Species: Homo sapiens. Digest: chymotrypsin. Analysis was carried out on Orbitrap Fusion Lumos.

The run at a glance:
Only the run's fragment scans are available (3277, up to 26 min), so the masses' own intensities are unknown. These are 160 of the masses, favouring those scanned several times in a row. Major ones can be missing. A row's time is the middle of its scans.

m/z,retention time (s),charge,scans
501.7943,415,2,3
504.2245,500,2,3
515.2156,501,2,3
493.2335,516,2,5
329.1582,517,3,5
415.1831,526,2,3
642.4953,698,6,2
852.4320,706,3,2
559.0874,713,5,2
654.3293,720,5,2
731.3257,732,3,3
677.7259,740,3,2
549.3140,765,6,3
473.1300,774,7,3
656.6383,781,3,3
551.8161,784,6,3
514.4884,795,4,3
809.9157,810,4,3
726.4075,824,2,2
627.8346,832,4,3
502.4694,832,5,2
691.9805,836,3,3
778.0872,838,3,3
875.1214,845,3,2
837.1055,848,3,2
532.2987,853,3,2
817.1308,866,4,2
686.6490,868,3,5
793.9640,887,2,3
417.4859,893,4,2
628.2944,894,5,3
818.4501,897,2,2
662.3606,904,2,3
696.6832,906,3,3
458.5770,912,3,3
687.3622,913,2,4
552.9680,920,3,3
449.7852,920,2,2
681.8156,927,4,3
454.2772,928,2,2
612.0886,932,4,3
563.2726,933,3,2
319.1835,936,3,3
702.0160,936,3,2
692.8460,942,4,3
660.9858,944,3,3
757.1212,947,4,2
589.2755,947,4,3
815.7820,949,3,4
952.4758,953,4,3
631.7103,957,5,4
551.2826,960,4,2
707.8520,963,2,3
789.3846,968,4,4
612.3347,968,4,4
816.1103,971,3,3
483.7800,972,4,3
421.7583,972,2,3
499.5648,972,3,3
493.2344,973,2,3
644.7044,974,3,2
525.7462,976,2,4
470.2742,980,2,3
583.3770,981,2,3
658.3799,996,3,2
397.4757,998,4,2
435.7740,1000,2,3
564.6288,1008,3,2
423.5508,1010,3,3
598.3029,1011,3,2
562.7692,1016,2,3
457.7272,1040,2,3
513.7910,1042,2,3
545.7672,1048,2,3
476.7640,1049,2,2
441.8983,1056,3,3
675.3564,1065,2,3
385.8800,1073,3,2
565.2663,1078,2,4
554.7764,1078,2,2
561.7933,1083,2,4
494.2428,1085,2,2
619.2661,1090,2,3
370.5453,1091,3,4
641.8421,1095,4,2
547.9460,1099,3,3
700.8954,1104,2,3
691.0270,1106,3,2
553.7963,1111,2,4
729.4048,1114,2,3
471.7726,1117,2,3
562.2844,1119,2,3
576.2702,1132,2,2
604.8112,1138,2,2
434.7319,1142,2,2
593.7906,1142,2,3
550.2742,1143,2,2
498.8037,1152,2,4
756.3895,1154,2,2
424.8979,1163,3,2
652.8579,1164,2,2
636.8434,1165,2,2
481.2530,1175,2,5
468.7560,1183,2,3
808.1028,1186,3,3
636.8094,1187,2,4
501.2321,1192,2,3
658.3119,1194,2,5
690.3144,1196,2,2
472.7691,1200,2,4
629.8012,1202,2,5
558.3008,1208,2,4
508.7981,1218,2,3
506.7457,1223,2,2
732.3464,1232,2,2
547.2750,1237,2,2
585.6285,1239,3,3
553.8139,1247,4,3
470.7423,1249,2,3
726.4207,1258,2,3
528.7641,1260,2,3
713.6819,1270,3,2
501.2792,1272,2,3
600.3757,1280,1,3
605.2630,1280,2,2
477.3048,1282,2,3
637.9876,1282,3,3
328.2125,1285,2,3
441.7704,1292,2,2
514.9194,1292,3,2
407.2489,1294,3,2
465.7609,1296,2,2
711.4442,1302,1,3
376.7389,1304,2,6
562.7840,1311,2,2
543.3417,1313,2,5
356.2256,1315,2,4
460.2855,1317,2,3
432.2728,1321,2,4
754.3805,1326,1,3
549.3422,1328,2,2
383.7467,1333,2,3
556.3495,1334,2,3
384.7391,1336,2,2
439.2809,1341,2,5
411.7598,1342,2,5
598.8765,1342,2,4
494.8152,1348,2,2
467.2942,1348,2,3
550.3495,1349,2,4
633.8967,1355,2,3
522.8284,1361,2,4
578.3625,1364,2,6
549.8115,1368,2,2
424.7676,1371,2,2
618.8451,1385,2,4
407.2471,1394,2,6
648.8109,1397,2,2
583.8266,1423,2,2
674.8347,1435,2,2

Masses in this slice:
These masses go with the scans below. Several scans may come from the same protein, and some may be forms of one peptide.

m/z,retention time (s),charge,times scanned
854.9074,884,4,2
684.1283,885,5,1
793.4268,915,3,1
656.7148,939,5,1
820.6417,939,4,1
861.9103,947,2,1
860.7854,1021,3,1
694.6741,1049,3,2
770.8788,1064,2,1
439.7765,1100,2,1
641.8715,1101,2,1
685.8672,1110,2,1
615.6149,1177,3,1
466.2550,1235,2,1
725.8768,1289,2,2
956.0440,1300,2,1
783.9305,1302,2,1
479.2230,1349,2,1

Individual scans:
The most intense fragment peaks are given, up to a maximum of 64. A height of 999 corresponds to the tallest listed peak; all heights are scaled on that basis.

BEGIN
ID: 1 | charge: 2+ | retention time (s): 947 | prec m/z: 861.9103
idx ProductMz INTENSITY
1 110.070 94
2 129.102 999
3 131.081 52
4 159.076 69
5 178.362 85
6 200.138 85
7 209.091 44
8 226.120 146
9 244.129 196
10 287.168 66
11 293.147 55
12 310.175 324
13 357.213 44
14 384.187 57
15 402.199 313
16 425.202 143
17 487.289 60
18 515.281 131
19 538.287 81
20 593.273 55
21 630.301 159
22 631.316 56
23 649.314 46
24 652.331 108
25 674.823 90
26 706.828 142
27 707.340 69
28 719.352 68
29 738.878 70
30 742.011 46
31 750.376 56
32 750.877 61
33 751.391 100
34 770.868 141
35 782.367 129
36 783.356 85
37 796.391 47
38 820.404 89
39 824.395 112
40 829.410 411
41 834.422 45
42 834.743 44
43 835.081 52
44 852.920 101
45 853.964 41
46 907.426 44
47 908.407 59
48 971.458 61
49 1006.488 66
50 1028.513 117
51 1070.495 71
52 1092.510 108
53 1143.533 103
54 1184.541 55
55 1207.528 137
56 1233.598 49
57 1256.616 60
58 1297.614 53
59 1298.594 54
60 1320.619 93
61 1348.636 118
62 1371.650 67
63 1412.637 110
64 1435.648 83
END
Annotated peaks:
310.175: y2 +KY
425.202: y3 +D
538.287: y4 +L
652.331: y5 +N
751.391: y6 +V
1092.510: y9 +GHM(+15.99)
1207.528: y10 +D
1320.619: y11 +I
1435.648: y12 +D
782.367: y13^2+ +K
159.076: b2 +SA
287.168: b3 +K
402.199: b4 +D
515.281: b5 +I
630.301: b6 +D
824.395: b8 +GH
1070.495: b10 +M(+15.99)V
1184.541: b11 +N
1297.614: b12 +L
649.314: b12^2+
1412.637: b13 +D
706.828: b13^2+
770.868: b14^2+ +K
293.147: y2-NH3
1028.513: y9-CH4SO
1143.533: y10-CH4SO
1256.616: y11-CH4SO
1371.650: y12-CH4SO
750.376: y13-CH4SO^2+
384.187: b4-H2O
907.426: b9-CH4SO
1006.488: b10-CH4SO
1348.636: b13-CH4SO
131.081: a2
487.289: a5
796.391: a8
829.410: precursor-CH4SO^2+
200.138: internal-AK
244.129: internal-KD
357.213: internal-KDI
110.070: imm(H)
750.877: y13-CH4SO^2+ iso1
Candidate: SAKDIDGHM(+15.99)VNLDKY picked at isotope +1 95%

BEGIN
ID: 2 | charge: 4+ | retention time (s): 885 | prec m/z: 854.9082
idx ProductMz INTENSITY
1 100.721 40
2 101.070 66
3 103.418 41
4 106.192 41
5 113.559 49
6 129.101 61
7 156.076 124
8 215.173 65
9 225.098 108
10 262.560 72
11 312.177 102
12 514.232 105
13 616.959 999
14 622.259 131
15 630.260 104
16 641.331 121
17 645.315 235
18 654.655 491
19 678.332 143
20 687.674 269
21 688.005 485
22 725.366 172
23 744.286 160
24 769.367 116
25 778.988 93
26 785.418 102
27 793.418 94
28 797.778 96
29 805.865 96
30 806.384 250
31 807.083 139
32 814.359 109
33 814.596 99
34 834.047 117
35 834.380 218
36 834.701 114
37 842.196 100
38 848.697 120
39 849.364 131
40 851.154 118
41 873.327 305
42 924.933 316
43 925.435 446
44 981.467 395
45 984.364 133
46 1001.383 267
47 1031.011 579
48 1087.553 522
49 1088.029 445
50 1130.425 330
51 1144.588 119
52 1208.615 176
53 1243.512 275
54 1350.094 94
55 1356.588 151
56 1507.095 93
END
Annotated peaks:
156.076: y1 +H
312.177: y2 +R
514.232: y4 +SD
744.286: y6 +DD
873.327: y7 +E
1001.383: y8 +Q
1130.425: y9 +E
1243.512: y10 +I
622.259: y10^2+
1356.588: y11 +I
225.098: b2 +SH
924.933: b17^2+
616.959: b17^3+
981.467: b18^2+ +I
654.655: b18^3+
1031.011: b19^2+ +V
687.674: b19^3+
1087.553: b20^2+ +I
725.366: b20^3+
1208.615: b22^2+ +IE
984.364: y8-NH3
806.384: b7-NH3
101.070: imm(Q)
688.005: b19^3+ iso1
925.435: b17^2+ iso1
Candidate: SHEQKGRHQHGSHGGLDIVIIEQEDDSDRH 90%

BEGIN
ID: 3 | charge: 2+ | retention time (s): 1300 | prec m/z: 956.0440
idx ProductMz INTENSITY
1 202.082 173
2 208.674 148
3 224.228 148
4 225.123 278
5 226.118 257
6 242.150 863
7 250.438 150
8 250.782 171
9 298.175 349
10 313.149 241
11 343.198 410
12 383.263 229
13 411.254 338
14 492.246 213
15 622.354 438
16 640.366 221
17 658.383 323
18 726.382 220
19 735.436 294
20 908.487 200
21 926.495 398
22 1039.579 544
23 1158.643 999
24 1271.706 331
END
Annotated peaks:
658.383: y6
1158.643: y11
1271.706: y12 +L
242.150: b2 +IQ
343.198: b3 +T
640.366: b6 +PTV
225.123: b2-NH3
622.354: b6-H2O
735.436: b7-H2O
226.118: internal-PQ
298.175: internal-PTV
313.149: internal-SPQ
Candidate: IQTPTVLPTSKSPQSILT 90%

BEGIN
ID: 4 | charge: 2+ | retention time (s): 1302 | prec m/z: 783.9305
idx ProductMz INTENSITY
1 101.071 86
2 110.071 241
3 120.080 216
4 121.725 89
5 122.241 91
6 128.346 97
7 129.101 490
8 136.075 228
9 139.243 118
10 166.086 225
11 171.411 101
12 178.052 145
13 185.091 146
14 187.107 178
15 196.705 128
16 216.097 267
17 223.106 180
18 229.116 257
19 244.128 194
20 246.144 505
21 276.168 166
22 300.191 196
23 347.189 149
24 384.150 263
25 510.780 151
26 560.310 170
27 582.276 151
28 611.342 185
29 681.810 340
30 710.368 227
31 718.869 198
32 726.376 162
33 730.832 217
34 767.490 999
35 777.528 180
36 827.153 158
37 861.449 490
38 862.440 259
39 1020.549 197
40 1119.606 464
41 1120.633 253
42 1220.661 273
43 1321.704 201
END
Annotated peaks:
246.144: y2 +NL
347.189: y3 +T
862.440: y8
276.168: b2 +KF
1020.549: b9
510.780: b9^2+
1119.606: b10 +V
560.310: b10^2+
1220.661: b11 +T
1321.704: b12 +T
229.116: y2-NH3
300.191: internal-VVT
120.080: imm(F)
Candidate: KFKGPFTDVVTTNL 90%

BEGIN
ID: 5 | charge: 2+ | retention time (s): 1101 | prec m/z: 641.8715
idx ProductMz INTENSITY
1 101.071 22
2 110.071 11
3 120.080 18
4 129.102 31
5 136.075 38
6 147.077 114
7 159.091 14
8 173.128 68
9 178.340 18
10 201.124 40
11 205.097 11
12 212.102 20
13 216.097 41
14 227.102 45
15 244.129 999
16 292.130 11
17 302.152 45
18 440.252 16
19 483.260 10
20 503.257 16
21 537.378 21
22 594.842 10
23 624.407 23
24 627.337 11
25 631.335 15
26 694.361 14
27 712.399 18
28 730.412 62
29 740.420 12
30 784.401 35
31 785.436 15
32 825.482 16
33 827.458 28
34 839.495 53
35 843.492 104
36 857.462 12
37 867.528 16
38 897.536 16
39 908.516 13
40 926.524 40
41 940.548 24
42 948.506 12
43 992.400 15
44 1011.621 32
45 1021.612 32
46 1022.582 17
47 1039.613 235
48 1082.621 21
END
Annotated peaks:
147.077: y1 +Q
244.129: y2 +P
440.252: y4 +PV
867.528: y8
1082.621: y10 +SQ
201.124: b2 +SL
631.335: b6
730.412: b7 +V
843.492: b8 +L
940.548: b9 +P
1039.613: b10 +V
227.102: y2-NH3
712.399: b7-H2O
825.482: b8-H2O
1021.612: b10-H2O
1022.582: b10-NH3
173.128: a2
1011.621: a10
216.097: internal-SQ
101.071: imm(Q)
Candidate: SLSQSKVLPVPQ 99%

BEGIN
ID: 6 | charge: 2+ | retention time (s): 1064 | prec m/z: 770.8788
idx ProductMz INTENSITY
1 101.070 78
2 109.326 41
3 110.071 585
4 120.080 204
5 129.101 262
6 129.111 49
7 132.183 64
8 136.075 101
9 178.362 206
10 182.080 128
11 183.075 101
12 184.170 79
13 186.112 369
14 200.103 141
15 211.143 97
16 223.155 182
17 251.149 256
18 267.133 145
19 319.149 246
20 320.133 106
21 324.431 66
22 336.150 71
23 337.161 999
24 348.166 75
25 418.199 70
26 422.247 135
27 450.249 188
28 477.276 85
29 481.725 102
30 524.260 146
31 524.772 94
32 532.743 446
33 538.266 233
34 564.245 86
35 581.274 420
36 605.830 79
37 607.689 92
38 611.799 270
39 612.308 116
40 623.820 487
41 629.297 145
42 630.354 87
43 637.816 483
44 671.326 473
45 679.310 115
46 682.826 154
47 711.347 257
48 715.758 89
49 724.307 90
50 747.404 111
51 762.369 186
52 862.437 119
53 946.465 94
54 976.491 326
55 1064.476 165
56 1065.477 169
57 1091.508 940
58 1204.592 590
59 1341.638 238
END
Annotated peaks:
267.133: y2 +FT
477.276: y4 +PL
747.404: y6 +RN
862.437: y7 +D
976.491: y8 +N
1091.508: y9 +N(+0.98)
1204.592: y10 +L
1341.638: y11 +H
671.326: y11^2+
200.103: b2 +AQ
337.161: b3 +H
450.249: b4 +L
679.310: b6 +N(+0.98)N
1064.476: b9 +DRN
532.743: b9^2+
581.274: b10^2+ +P
637.816: b11^2+ +L
711.347: b12^2+ +F
183.075: b2-NH3
319.149: b3-H2O
320.133: b3-NH3
629.297: b11-NH3^2+
422.247: a4
762.369: precursor-NH3^2+
211.143: internal-PL
223.155: internal-HL-CO
251.149: internal-HL
101.070: imm(Q)
110.071: imm(H)
120.080: imm(F)
1065.477: b9 iso1
Candidate: AQHLN(+0.98)NDRNPLFT 80% / AQHLNN(+0.98)DRNPLFT 15%

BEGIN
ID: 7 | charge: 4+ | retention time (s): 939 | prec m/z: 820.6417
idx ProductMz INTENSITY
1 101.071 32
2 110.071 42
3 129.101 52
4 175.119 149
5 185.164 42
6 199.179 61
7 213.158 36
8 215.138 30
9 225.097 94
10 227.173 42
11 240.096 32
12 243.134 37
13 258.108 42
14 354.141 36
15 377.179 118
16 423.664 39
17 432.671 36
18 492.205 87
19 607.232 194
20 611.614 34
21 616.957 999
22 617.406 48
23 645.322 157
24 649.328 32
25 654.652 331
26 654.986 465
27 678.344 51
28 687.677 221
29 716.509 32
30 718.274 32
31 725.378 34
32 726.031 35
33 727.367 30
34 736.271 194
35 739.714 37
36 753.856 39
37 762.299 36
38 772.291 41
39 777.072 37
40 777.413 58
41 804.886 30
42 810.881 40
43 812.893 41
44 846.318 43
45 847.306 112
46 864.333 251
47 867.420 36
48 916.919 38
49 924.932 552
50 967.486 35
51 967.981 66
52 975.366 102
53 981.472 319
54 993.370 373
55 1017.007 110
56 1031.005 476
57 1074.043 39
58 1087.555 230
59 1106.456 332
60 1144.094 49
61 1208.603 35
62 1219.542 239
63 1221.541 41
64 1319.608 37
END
Against scan 2, this peptide measures about 137.07 Da lighter. Shared peaks include scan 2's b17^3+, b18^2+, b18^3+, b19^2+, b19^3+, b20^2+, b20^3+ and b22^2+. Moved by the same mass: scan 2's y6 to 607.232 (y5 here), y7 to 736.271 (y6 here), y8 to 864.333 (y7 here), y9 to 993.370 (y8 here), y10 to 1106.456 (y9 here).
Annotated peaks:
175.119: y1 +R
377.179: y3 +SD
492.205: y4 +D
607.232: y5 +D
736.271: y6 +E
864.333: y7 +Q
432.671: y7^2+
993.370: y8 +E
1106.456: y9 +I
1219.542: y10 +I
225.097: b2 +SH
354.141: b3 +E
753.856: b13^2+
810.881: b15^2+ +GG
867.420: b16^2+ +L
924.932: b17^2+ +D
616.957: b17^3+
981.472: b18^2+ +I
654.652: b18^3+
1031.005: b19^2+ +V
687.677: b19^3+
1087.555: b20^2+ +I
725.378: b20^3+
1144.094: b21^2+ +I
1208.603: b22^2+ +E
718.274: y6-H2O
846.318: y7-H2O
847.306: y7-NH3
423.664: y7-H2O^2+
975.366: y8-H2O
185.164: internal-IV-CO
199.179: internal-II-CO
213.158: internal-IV
215.138: internal-IE-CO
227.173: internal-II
240.096: internal-EQ-H2O
243.134: internal-IE
258.108: internal-EQ
101.071: imm(Q)
110.071: imm(H)
654.986: b18^3+ iso1
Candidate: SHEQKGRHQHGSHGGLDIVIIEQEDDSDR 99%

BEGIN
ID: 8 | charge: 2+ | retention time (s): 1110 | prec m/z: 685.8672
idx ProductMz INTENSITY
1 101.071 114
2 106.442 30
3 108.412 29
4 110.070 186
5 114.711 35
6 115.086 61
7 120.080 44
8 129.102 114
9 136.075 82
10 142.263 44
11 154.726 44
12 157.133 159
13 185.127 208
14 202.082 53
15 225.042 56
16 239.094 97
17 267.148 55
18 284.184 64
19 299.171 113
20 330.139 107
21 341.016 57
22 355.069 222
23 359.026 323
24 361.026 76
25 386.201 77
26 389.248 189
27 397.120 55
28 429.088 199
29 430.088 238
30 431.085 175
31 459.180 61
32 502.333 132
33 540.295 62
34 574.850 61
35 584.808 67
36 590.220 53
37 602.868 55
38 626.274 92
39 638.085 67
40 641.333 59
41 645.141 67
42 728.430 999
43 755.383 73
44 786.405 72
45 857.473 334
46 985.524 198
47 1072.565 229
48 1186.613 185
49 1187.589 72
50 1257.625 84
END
Annotated peaks:
389.248: y3 +RLT
502.333: y4 +I
728.430: y6 +PE
857.473: y7 +E
985.524: y8 +Q
1072.565: y9 +S
1186.613: y10 +N
1257.625: y11 +A
185.127: b2 +IA
299.171: b3 +N
386.201: b4 +S
584.808: y10-H2O^2+
626.274: b6-NH3
157.133: a2
202.082: internal-NS
330.139: internal-NSQ
459.180: internal-NSQE
101.071: imm(Q)
Candidate: IANSQEPEIRLT 99%

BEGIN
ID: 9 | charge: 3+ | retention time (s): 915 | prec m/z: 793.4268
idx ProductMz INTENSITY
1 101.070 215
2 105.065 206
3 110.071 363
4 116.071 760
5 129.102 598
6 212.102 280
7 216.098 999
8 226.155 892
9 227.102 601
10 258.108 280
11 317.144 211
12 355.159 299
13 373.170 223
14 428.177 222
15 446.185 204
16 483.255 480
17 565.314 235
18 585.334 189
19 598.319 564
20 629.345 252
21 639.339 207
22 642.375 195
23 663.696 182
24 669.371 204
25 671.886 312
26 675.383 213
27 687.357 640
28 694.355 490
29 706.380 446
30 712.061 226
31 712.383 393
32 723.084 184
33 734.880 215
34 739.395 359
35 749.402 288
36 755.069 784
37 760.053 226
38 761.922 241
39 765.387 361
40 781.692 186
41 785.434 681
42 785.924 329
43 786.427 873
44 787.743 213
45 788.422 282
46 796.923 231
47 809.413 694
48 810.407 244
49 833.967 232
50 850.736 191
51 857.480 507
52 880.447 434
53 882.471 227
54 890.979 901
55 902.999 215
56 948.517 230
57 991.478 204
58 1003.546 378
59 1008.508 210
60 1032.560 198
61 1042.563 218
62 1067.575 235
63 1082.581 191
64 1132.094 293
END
Annotated peaks:
116.071: y1 +P
373.170: y3 +QE
598.319: y5 +PK
809.413: y7 +PN
880.447: y8 +A
1008.508: y9 +Q
796.923: y15^2+
902.999: y17^2+ +LV
216.098: b2 +SQ
317.144: b3 +T
446.185: b4 +E
687.357: b6 +KL
786.427: b7 +V
857.480: b8 +A
565.314: b11^2+ +GKS
629.345: b12^2+ +Q
785.434: b15^2+ +IQA
833.967: b16^2+ +P
890.979: b17^2+ +N
1003.546: b19^2+ +PK
1067.575: b20^2+ +Q
1132.094: b21^2+ +E
227.102: y2-H2O
355.159: y3-H2O
483.255: y4-H2O
694.355: y6-H2O
991.478: y9-NH3
788.422: y15-NH3^2+
428.177: b4-H2O
882.471: b17-NH3^2+
787.743: precursor-NH3^3+
212.102: internal-PN
226.155: internal-PK
258.108: internal-QE
101.070: imm(Q)
Candidate: SQTEKLVAGKSQIQAPNPKQEP 99%

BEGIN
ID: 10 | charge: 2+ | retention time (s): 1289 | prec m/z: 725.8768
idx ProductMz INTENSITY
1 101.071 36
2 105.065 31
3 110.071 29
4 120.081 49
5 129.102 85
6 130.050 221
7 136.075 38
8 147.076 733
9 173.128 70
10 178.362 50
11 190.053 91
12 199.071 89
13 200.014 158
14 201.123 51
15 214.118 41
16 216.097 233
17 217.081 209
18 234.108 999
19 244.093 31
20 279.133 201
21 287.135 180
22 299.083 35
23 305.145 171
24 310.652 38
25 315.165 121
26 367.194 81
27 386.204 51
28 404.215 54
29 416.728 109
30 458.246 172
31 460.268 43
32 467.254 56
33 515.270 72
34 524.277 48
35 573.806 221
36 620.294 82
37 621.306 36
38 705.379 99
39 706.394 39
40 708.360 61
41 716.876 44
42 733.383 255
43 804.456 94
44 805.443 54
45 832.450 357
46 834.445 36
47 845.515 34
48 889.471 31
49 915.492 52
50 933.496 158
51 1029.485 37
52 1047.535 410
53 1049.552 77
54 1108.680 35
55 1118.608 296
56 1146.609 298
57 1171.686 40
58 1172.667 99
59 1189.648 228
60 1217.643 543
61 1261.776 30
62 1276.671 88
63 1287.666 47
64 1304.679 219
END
Annotated peaks:
147.076: y1 +Q
234.108: y2 +S
305.145: y3 +A
404.215: y4 +V
460.268: b4
620.294: b5 +C(+57.02)
733.383: b6 +I
367.194: b6^2+
832.450: b7 +V
416.728: b7^2+
933.496: b8 +T
467.254: b8^2+
1047.535: b9 +N
524.277: b9^2+
1146.609: b10 +V
573.806: b10^2+
1217.643: b11 +A
1304.679: b12 +S
130.050: y1-NH3
216.097: y2-H2O
217.081: y2-NH3
287.135: y3-H2O
386.204: y4-H2O
915.492: b8-H2O
458.246: b8-H2O^2+
515.270: b9-H2O^2+
1287.666: b12-NH3
804.456: a7
1118.608: a10
1189.648: a11
716.876: precursor-H2O^2+
173.128: internal-VT-CO
201.123: internal-VT
214.118: internal-NV
315.165: internal-VTN
101.071: imm(Q)
120.081: imm(F)
Candidate: RGFVC(+57.02)IVTNVASQ 99%

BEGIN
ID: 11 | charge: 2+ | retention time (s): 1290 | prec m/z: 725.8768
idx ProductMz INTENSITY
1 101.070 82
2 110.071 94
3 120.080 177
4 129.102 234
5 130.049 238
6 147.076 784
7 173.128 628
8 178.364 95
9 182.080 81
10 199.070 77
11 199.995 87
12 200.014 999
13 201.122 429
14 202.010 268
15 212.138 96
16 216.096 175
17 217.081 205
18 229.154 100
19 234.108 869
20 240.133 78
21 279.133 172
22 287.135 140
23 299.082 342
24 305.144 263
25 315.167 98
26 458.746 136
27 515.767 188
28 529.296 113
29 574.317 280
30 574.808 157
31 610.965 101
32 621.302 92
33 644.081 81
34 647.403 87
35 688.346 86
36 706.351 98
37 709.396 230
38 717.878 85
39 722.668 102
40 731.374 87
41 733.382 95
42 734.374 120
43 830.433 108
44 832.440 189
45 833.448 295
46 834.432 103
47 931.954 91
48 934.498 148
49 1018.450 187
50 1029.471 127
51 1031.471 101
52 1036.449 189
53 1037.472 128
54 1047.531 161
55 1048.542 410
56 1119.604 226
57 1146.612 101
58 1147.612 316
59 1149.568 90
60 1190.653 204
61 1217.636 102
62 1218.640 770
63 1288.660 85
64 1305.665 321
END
Same precursor as scan 10 and at about the same time. Recurring here: that scan's b6, b7, b9, b10, b11, y1, y2 and y3.
Annotated peaks:
147.076: y1 +Q
234.108: y2 +S
305.144: y3 +A
733.382: b6
832.440: b7 +V
1047.531: b9 +TN
1146.612: b10 +V
1217.636: b11 +A
130.049: y1-NH3
216.096: y2-H2O
217.081: y2-NH3
287.135: y3-H2O
458.746: b8-NH3^2+
515.767: b9-NH3^2+
315.167: internal-VTN
101.070: imm(Q)
120.080: imm(F)
Candidate: RGFVC(+57.02)IVTNVASQ 99%

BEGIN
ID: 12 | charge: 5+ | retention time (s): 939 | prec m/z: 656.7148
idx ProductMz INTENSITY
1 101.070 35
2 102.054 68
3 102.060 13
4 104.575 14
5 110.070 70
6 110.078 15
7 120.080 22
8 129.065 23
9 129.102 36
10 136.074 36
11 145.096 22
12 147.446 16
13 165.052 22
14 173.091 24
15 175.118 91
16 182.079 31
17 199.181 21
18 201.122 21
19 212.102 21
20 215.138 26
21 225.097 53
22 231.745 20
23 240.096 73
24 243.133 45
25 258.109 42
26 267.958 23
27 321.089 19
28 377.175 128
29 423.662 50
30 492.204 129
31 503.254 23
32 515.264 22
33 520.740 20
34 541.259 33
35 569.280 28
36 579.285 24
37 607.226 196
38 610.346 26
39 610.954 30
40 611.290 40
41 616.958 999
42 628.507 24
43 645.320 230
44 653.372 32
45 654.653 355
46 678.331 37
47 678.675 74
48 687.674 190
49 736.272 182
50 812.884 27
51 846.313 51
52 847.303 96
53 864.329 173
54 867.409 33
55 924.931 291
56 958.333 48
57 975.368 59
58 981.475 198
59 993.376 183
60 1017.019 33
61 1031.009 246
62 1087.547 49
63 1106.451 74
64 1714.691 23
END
The same neutral mass as scan 7, in a different charge state and at about the same time. Recurring here: scan 7's y1, y3, y4, y5, y6, y7, y8 and y9.
Annotated peaks:
175.118: y1 +R
377.175: y3 +SD
492.204: y4 +D
607.226: y5 +D
736.272: y6 +E
864.329: y7 +Q
993.376: y8 +E
1106.451: y9 +I
225.097: b2 +SH
867.409: b16^2+
924.931: b17^2+ +D
616.958: b17^3+
981.475: b18^2+ +I
654.653: b18^3+
1031.009: b19^2+ +V
687.674: b19^3+
1087.547: b20^2+ +I
846.313: y7-H2O
847.303: y7-NH3
423.662: y7-H2O^2+
975.368: y8-H2O
215.138: internal-IE-CO
240.096: internal-EQ-H2O
243.133: internal-IE
258.109: internal-EQ
101.070: imm(Q)
102.054: imm(E)
110.070: imm(H)
Candidate: SHEQKGRHQHGSHGGLDIVIIEQEDDSDR 90%

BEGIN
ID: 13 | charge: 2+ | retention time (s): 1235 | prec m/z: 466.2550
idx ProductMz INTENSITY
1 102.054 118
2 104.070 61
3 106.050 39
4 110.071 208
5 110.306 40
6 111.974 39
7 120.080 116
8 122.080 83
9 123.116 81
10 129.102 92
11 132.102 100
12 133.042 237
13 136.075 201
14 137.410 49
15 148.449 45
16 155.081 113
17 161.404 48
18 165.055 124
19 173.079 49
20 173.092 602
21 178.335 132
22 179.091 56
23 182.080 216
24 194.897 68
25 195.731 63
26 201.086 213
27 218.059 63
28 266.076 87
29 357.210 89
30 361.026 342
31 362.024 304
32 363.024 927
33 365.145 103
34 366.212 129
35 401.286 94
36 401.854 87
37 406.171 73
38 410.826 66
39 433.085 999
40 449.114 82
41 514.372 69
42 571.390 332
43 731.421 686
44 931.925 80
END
Annotated peaks:
132.102: y1 +L
401.286: y3 +RI
514.372: y4 +L
571.390: y5 +G
731.421: y6 +C(+57.02)
366.212: y6^2+
201.086: b2 +AE
173.092: a2
102.054: imm(E)
133.042: imm(C(cam))
Candidate: AEC(+57.02)GLRIL 99%

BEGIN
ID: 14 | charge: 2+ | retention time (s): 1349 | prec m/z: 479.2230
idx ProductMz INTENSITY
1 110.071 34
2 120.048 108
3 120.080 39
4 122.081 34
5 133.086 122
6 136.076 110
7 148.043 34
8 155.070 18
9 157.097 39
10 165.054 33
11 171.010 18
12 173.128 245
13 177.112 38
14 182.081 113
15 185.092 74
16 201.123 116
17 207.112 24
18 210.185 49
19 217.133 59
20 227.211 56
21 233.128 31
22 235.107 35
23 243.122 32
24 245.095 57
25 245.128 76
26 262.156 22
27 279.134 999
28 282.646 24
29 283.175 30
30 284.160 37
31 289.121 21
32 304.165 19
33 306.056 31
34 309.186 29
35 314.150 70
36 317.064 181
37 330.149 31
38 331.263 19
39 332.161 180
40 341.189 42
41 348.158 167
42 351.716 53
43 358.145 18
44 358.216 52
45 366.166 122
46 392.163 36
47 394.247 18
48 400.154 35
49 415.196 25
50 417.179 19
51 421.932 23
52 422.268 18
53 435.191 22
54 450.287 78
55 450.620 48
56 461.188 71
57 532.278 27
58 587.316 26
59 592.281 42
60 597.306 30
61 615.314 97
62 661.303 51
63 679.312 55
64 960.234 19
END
Annotated peaks:
182.081: y1 +Y
279.134: y2 +P
366.166: y3 +S
201.123: b2 +SL
348.158: b3 +M(+15.99)
592.281: b5 +PF
679.312: b6 +S
284.160: b3-CH4SO
330.149: b3-H2O
615.314: b6-CH4SO
661.303: b6-H2O
173.128: a2
157.097: internal-SP-CO
185.092: internal-SP
207.112: internal-FS-CO
217.133: internal-PF-CO
235.107: internal-FS
245.095: internal-M(+15.99)P
245.128: internal-PF
314.150: internal-PFS-H2O
332.161: internal-PFS
392.163: internal-M(+15.99)PF
120.080: imm(F)
136.076: imm(Y)
Candidate: SLM(+15.99)PFSPY 95%

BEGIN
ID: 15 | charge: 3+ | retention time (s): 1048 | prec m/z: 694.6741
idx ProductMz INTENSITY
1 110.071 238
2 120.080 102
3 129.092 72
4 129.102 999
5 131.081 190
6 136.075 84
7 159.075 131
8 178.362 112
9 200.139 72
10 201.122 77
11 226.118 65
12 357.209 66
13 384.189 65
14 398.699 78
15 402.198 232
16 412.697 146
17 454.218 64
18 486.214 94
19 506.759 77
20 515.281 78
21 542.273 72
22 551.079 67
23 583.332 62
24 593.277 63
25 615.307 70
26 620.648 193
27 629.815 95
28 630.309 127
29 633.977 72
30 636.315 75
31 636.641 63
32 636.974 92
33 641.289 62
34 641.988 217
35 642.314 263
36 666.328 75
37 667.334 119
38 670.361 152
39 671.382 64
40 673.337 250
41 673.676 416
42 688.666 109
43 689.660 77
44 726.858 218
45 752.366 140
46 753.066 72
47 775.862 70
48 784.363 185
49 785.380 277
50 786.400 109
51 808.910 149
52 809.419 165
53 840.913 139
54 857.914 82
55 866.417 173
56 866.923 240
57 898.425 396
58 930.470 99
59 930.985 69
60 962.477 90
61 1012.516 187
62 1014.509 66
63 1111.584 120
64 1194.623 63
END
Annotated peaks:
542.273: y4
670.361: y5 +K
785.380: y6 +D
1012.516: y8 +NL
506.759: y8^2+
1111.584: y9 +V
629.815: y10^2+ +M(+15.99)
726.858: y12^2+ +GH
784.363: y13^2+ +D
840.913: y14^2+ +I
898.425: y15^2+ +D
962.477: y16^2+ +K
159.075: b2 +SA
402.198: b4 +KD
515.281: b5 +I
630.309: b6 +D
412.697: b8^2+ +GH
486.214: b9^2+ +M(+15.99)
930.470: b16^2+
1194.623: y10-CH4SO
752.366: y13-CH4SO^2+
775.862: y13-NH3^2+
808.910: y14-CH4SO^2+
384.189: b4-H2O
131.081: a2
673.337: precursor-CH4SO^3+
688.666: precursor-H2O^3+
200.139: internal-AK
357.209: internal-KDI
110.071: imm(H)
120.080: imm(F)
136.075: imm(Y)
673.676: precursor-CH4SO^3+ iso1
809.419: y14-CH4SO^2+ iso1
Candidate: SAKDIDGHM(+15.99)VNLDKYRGF 99%

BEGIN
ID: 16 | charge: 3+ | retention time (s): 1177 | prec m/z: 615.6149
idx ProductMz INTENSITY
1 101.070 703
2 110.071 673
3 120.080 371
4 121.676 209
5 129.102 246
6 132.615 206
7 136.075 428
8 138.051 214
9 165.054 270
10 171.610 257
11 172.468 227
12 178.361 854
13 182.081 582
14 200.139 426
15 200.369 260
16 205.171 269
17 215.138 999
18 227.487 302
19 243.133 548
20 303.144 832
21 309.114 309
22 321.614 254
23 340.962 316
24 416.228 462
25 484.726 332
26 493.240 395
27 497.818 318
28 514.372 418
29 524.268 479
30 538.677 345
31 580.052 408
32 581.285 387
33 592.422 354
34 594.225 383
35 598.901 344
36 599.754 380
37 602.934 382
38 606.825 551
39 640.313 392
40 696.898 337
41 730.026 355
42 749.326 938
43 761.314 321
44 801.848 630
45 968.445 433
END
Annotated peaks:
303.144: y2 +HF
416.228: y3 +I
749.326: y6 +AM(+15.99)D
801.848: y13^2+
243.133: b2 +LE
640.313: b5 +M(+15.99)IH
968.445: b8 +EAQ
484.726: b8^2+
215.138: a2
101.070: imm(Q)
110.071: imm(H)
120.080: imm(F)
Candidate: LEM(+15.99)IHEAQQAM(+15.99)DIHF 90%

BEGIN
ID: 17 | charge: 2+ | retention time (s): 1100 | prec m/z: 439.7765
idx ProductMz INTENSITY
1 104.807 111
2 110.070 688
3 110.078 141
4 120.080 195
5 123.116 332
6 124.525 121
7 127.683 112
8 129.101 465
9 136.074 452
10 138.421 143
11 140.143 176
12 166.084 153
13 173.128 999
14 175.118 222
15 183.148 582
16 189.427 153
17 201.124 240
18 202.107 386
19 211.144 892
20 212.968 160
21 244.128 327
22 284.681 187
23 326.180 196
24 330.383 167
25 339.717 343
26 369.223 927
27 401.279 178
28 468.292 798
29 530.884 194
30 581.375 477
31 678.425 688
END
Annotated peaks:
175.118: y1 +R
369.223: y3 +PP
468.292: y4 +V
581.375: y5 +L
678.425: y6 +P
339.717: y6^2+
201.124: b2 +SL
173.128: a2
183.148: internal-LP-CO
211.144: internal-LP
Candidate: SLPLVPPR 99%

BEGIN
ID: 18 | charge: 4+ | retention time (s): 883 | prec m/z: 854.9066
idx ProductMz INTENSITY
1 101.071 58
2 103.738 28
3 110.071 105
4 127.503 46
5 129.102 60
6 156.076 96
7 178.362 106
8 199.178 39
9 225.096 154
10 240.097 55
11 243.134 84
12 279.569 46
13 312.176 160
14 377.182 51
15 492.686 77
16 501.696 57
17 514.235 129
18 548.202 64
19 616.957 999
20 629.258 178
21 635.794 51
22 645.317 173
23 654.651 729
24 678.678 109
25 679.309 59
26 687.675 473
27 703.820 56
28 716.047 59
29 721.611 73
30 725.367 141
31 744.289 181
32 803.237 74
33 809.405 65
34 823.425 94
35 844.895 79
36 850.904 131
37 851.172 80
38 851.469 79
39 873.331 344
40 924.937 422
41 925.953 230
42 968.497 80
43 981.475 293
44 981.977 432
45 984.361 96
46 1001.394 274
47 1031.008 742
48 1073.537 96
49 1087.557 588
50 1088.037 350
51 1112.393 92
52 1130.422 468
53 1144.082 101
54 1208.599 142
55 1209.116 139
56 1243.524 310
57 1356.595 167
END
Same precursor as scan 2 and at about the same time. Shared peaks include that scan's y2, y4, y6, y7, y8, y9, y10 and y11.
Annotated peaks:
156.076: y1 +H
312.176: y2 +R
514.235: y4 +SD
629.258: y5 +D
744.289: y6 +D
873.331: y7 +E
1001.394: y8 +Q
1130.422: y9 +E
1243.524: y10 +I
1356.595: y11 +I
225.096: b2 +SH
823.425: b7
924.937: b17^2+
616.957: b17^3+
981.475: b18^2+ +I
654.651: b18^3+
1031.008: b19^2+ +V
687.675: b19^3+
1087.557: b20^2+ +I
725.367: b20^3+
1144.082: b21^2+ +I
1208.599: b22^2+ +E
984.361: y8-NH3
492.686: y8-NH3^2+
243.134: internal-IE
101.071: imm(Q)
110.071: imm(H)
981.977: b18^2+ iso1
Candidate: SHEQKGRHQHGSHGGLDIVIIEQEDDSDRH 90%

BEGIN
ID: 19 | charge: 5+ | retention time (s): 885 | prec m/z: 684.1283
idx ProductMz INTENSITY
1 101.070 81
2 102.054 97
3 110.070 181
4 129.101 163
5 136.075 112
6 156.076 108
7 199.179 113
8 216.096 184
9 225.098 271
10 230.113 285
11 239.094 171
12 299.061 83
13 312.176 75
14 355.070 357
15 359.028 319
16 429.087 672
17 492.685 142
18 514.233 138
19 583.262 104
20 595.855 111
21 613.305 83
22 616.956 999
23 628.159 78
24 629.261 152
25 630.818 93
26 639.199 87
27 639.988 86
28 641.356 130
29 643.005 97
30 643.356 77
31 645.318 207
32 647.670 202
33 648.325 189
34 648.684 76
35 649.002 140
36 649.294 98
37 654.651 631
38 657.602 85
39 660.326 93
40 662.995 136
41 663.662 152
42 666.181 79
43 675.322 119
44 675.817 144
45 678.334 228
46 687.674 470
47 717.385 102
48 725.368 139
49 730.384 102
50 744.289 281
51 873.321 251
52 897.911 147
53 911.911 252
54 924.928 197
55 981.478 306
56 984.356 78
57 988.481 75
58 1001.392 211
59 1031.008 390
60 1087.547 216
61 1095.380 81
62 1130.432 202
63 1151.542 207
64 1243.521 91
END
Same neutral mass as scan 2, in a different charge state and at about the same time. The peaks in common include scan 2's y1, y2, y4, y6, y7, y8, y9 and y10.
Annotated peaks:
156.076: y1 +H
312.176: y2 +R
514.233: y4 +SD
629.261: y5 +D
744.289: y6 +D
873.321: y7 +E
1001.392: y8 +Q
1130.432: y9 +E
1243.521: y10 +I
225.098: b2 +SH
613.305: b10^2+
924.928: b17^2+
616.956: b17^3+
981.478: b18^2+ +I
654.651: b18^3+
1031.008: b19^2+ +V
687.674: b19^3+
1087.547: b20^2+ +I
725.368: b20^3+
984.356: y8-NH3
492.685: y8-NH3^2+
101.070: imm(Q)
102.054: imm(E)
110.070: imm(H)
Candidate: SHEQKGRHQHGSHGGLDIVIIEQEDDSDRH 90%

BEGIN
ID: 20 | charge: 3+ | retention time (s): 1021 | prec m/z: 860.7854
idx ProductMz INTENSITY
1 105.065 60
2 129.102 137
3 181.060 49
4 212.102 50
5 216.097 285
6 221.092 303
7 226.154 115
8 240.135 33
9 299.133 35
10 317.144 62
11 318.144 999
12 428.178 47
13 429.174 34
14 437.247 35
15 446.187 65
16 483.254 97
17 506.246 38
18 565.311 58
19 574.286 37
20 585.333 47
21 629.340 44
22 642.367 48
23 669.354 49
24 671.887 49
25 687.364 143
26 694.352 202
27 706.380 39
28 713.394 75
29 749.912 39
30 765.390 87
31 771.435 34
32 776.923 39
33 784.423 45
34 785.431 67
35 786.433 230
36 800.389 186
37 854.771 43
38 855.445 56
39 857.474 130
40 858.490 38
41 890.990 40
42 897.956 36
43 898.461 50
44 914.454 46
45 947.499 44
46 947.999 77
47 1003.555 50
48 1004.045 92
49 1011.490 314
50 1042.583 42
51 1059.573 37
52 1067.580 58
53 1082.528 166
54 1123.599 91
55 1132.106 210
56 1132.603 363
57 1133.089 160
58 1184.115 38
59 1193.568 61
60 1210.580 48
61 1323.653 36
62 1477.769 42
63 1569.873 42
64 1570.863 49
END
Against scan 9, the neutral mass is about 202.08 Da heavier. The peaks in common include that scan's b8, b11^2+, b12^2+, b15^2+, b17^2+, b19^2+, b20^2+ and b21^2+. Shifted by that mass: scan 9's y1 to 318.144 (y2 here), y5 to 800.389 (y6 here), y7 to 1011.490 (y8 here), y8 to 1082.528 (y9 here), y9 to 1210.580 (y10 here).
Annotated peaks:
221.092: y1 +W(+15.99)
318.144: y2 +P
800.389: y6
1011.490: y8 +PN
506.246: y8^2+
1082.528: y9 +A
1210.580: y10 +Q
1323.653: y11 +I
897.956: y16^2+
947.499: y17^2+ +V
1004.045: y18^2+ +L
1132.603: y20^2+ +EK
216.097: b2 +SQ
317.144: b3 +T
446.187: b4 +E
574.286: b5 +K
687.364: b6 +L
786.433: b7 +V
857.474: b8 +A
1042.583: b10 +GK
565.311: b11^2+ +S
629.340: b12^2+ +Q
749.912: b14^2+ +IQ
1569.873: b15 +A
785.431: b15^2+
890.990: b17^2+ +PN
1003.555: b19^2+ +PK
1067.580: b20^2+ +Q
1132.106: b21^2+ +E
429.174: y3-H2O
1193.568: y10-NH3
1059.573: y19-NH3^2+
299.133: b3-H2O
428.178: b4-H2O
669.354: b6-H2O
776.923: b15-NH3^2+
1123.599: b21-NH3^2+
854.771: precursor-H2O^3+
212.102: internal-PN
226.154: internal-PK
437.247: internal-PNPK
483.254: internal-PKQE
694.352: internal-PNPKQE
898.461: y16^2+ iso1
947.999: y17^2+ iso1
1570.863: b15 iso1
Candidate: SQTEKLVAGKSQIQAPNPKQEPW(+15.99) 90%

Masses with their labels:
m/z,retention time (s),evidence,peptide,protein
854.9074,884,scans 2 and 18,SHEQKGRHQHGSHGGLDIVIIEQEDDSDRH,SEMG1
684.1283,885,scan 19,SHEQKGRHQHGSHGGLDIVIIEQEDDSDRH,SEMG1
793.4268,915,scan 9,SQTEKLVAGKSQIQAPNPKQEP,SEMG1
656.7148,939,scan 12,SHEQKGRHQHGSHGGLDIVIIEQEDDSDR,SEMG1
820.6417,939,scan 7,SHEQKGRHQHGSHGGLDIVIIEQEDDSDR,SEMG1
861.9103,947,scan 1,SAKDIDGHM(+15.99)VNLDKY picked at isotope +1,GPX4
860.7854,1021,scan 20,SQTEKLVAGKSQIQAPNPKQEPW(+15.99),SEMG1
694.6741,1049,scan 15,SAKDIDGHM(+15.99)VNLDKYRGF,GPX4
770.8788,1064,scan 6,AQHLN(+0.98)NDRNPLFT (site uncertain),SEMG1
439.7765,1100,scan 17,SLPLVPPR,SPEM3
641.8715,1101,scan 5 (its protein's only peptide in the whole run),SLSQSKVLPVPQ,"CSN2 of Bos taurus, a contaminant (rests on one peptide)"
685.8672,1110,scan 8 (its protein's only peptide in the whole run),IANSQEPEIRLT,MENT (rests on one peptide)
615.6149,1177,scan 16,LEM(+15.99)IHEAQQAM(+15.99)DIHF,CLU
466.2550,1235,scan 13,AEC(+57.02)GLRIL,GPX4
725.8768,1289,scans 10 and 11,RGFVC(+57.02)IVTNVASQ,GPX4
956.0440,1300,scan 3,IQTPTVLPTSKSPQSILT,SPEM3
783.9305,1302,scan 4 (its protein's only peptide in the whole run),KFKGPFTDVVTTNL,VAPA (rests on one peptide)
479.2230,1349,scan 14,SLM(+15.99)PFSPY,CLU

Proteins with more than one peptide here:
- Scans 1, 10, 11, 13 and 15: 4 peptides of Phospholipid hydroperoxide glutathione peroxidase GPX4 (GPX4, P36969). These scans cover residues 45-72 and 91-98 of its 197 residues.
- Scans 2, 6, 7, 9, 12, 18, 19 and 20: 5 peptides of Semenogelin-1 (SEMG1, P04279). These scans cover residues 376-398, 419-448 and 450-462 of its 462 residues.
- Scans 3 and 17: 2 peptides of Uncharacterized protein SPEM3 (SPEM3, A0A1B0GUW6). These scans cover residues 597-604 and 621-638 of its 1196 residues.
- Scans 14 and 16: 2 peptides of Clusterin (CLU, P10909). These scans cover residues 228-235 and 248-262 of its 449 residues.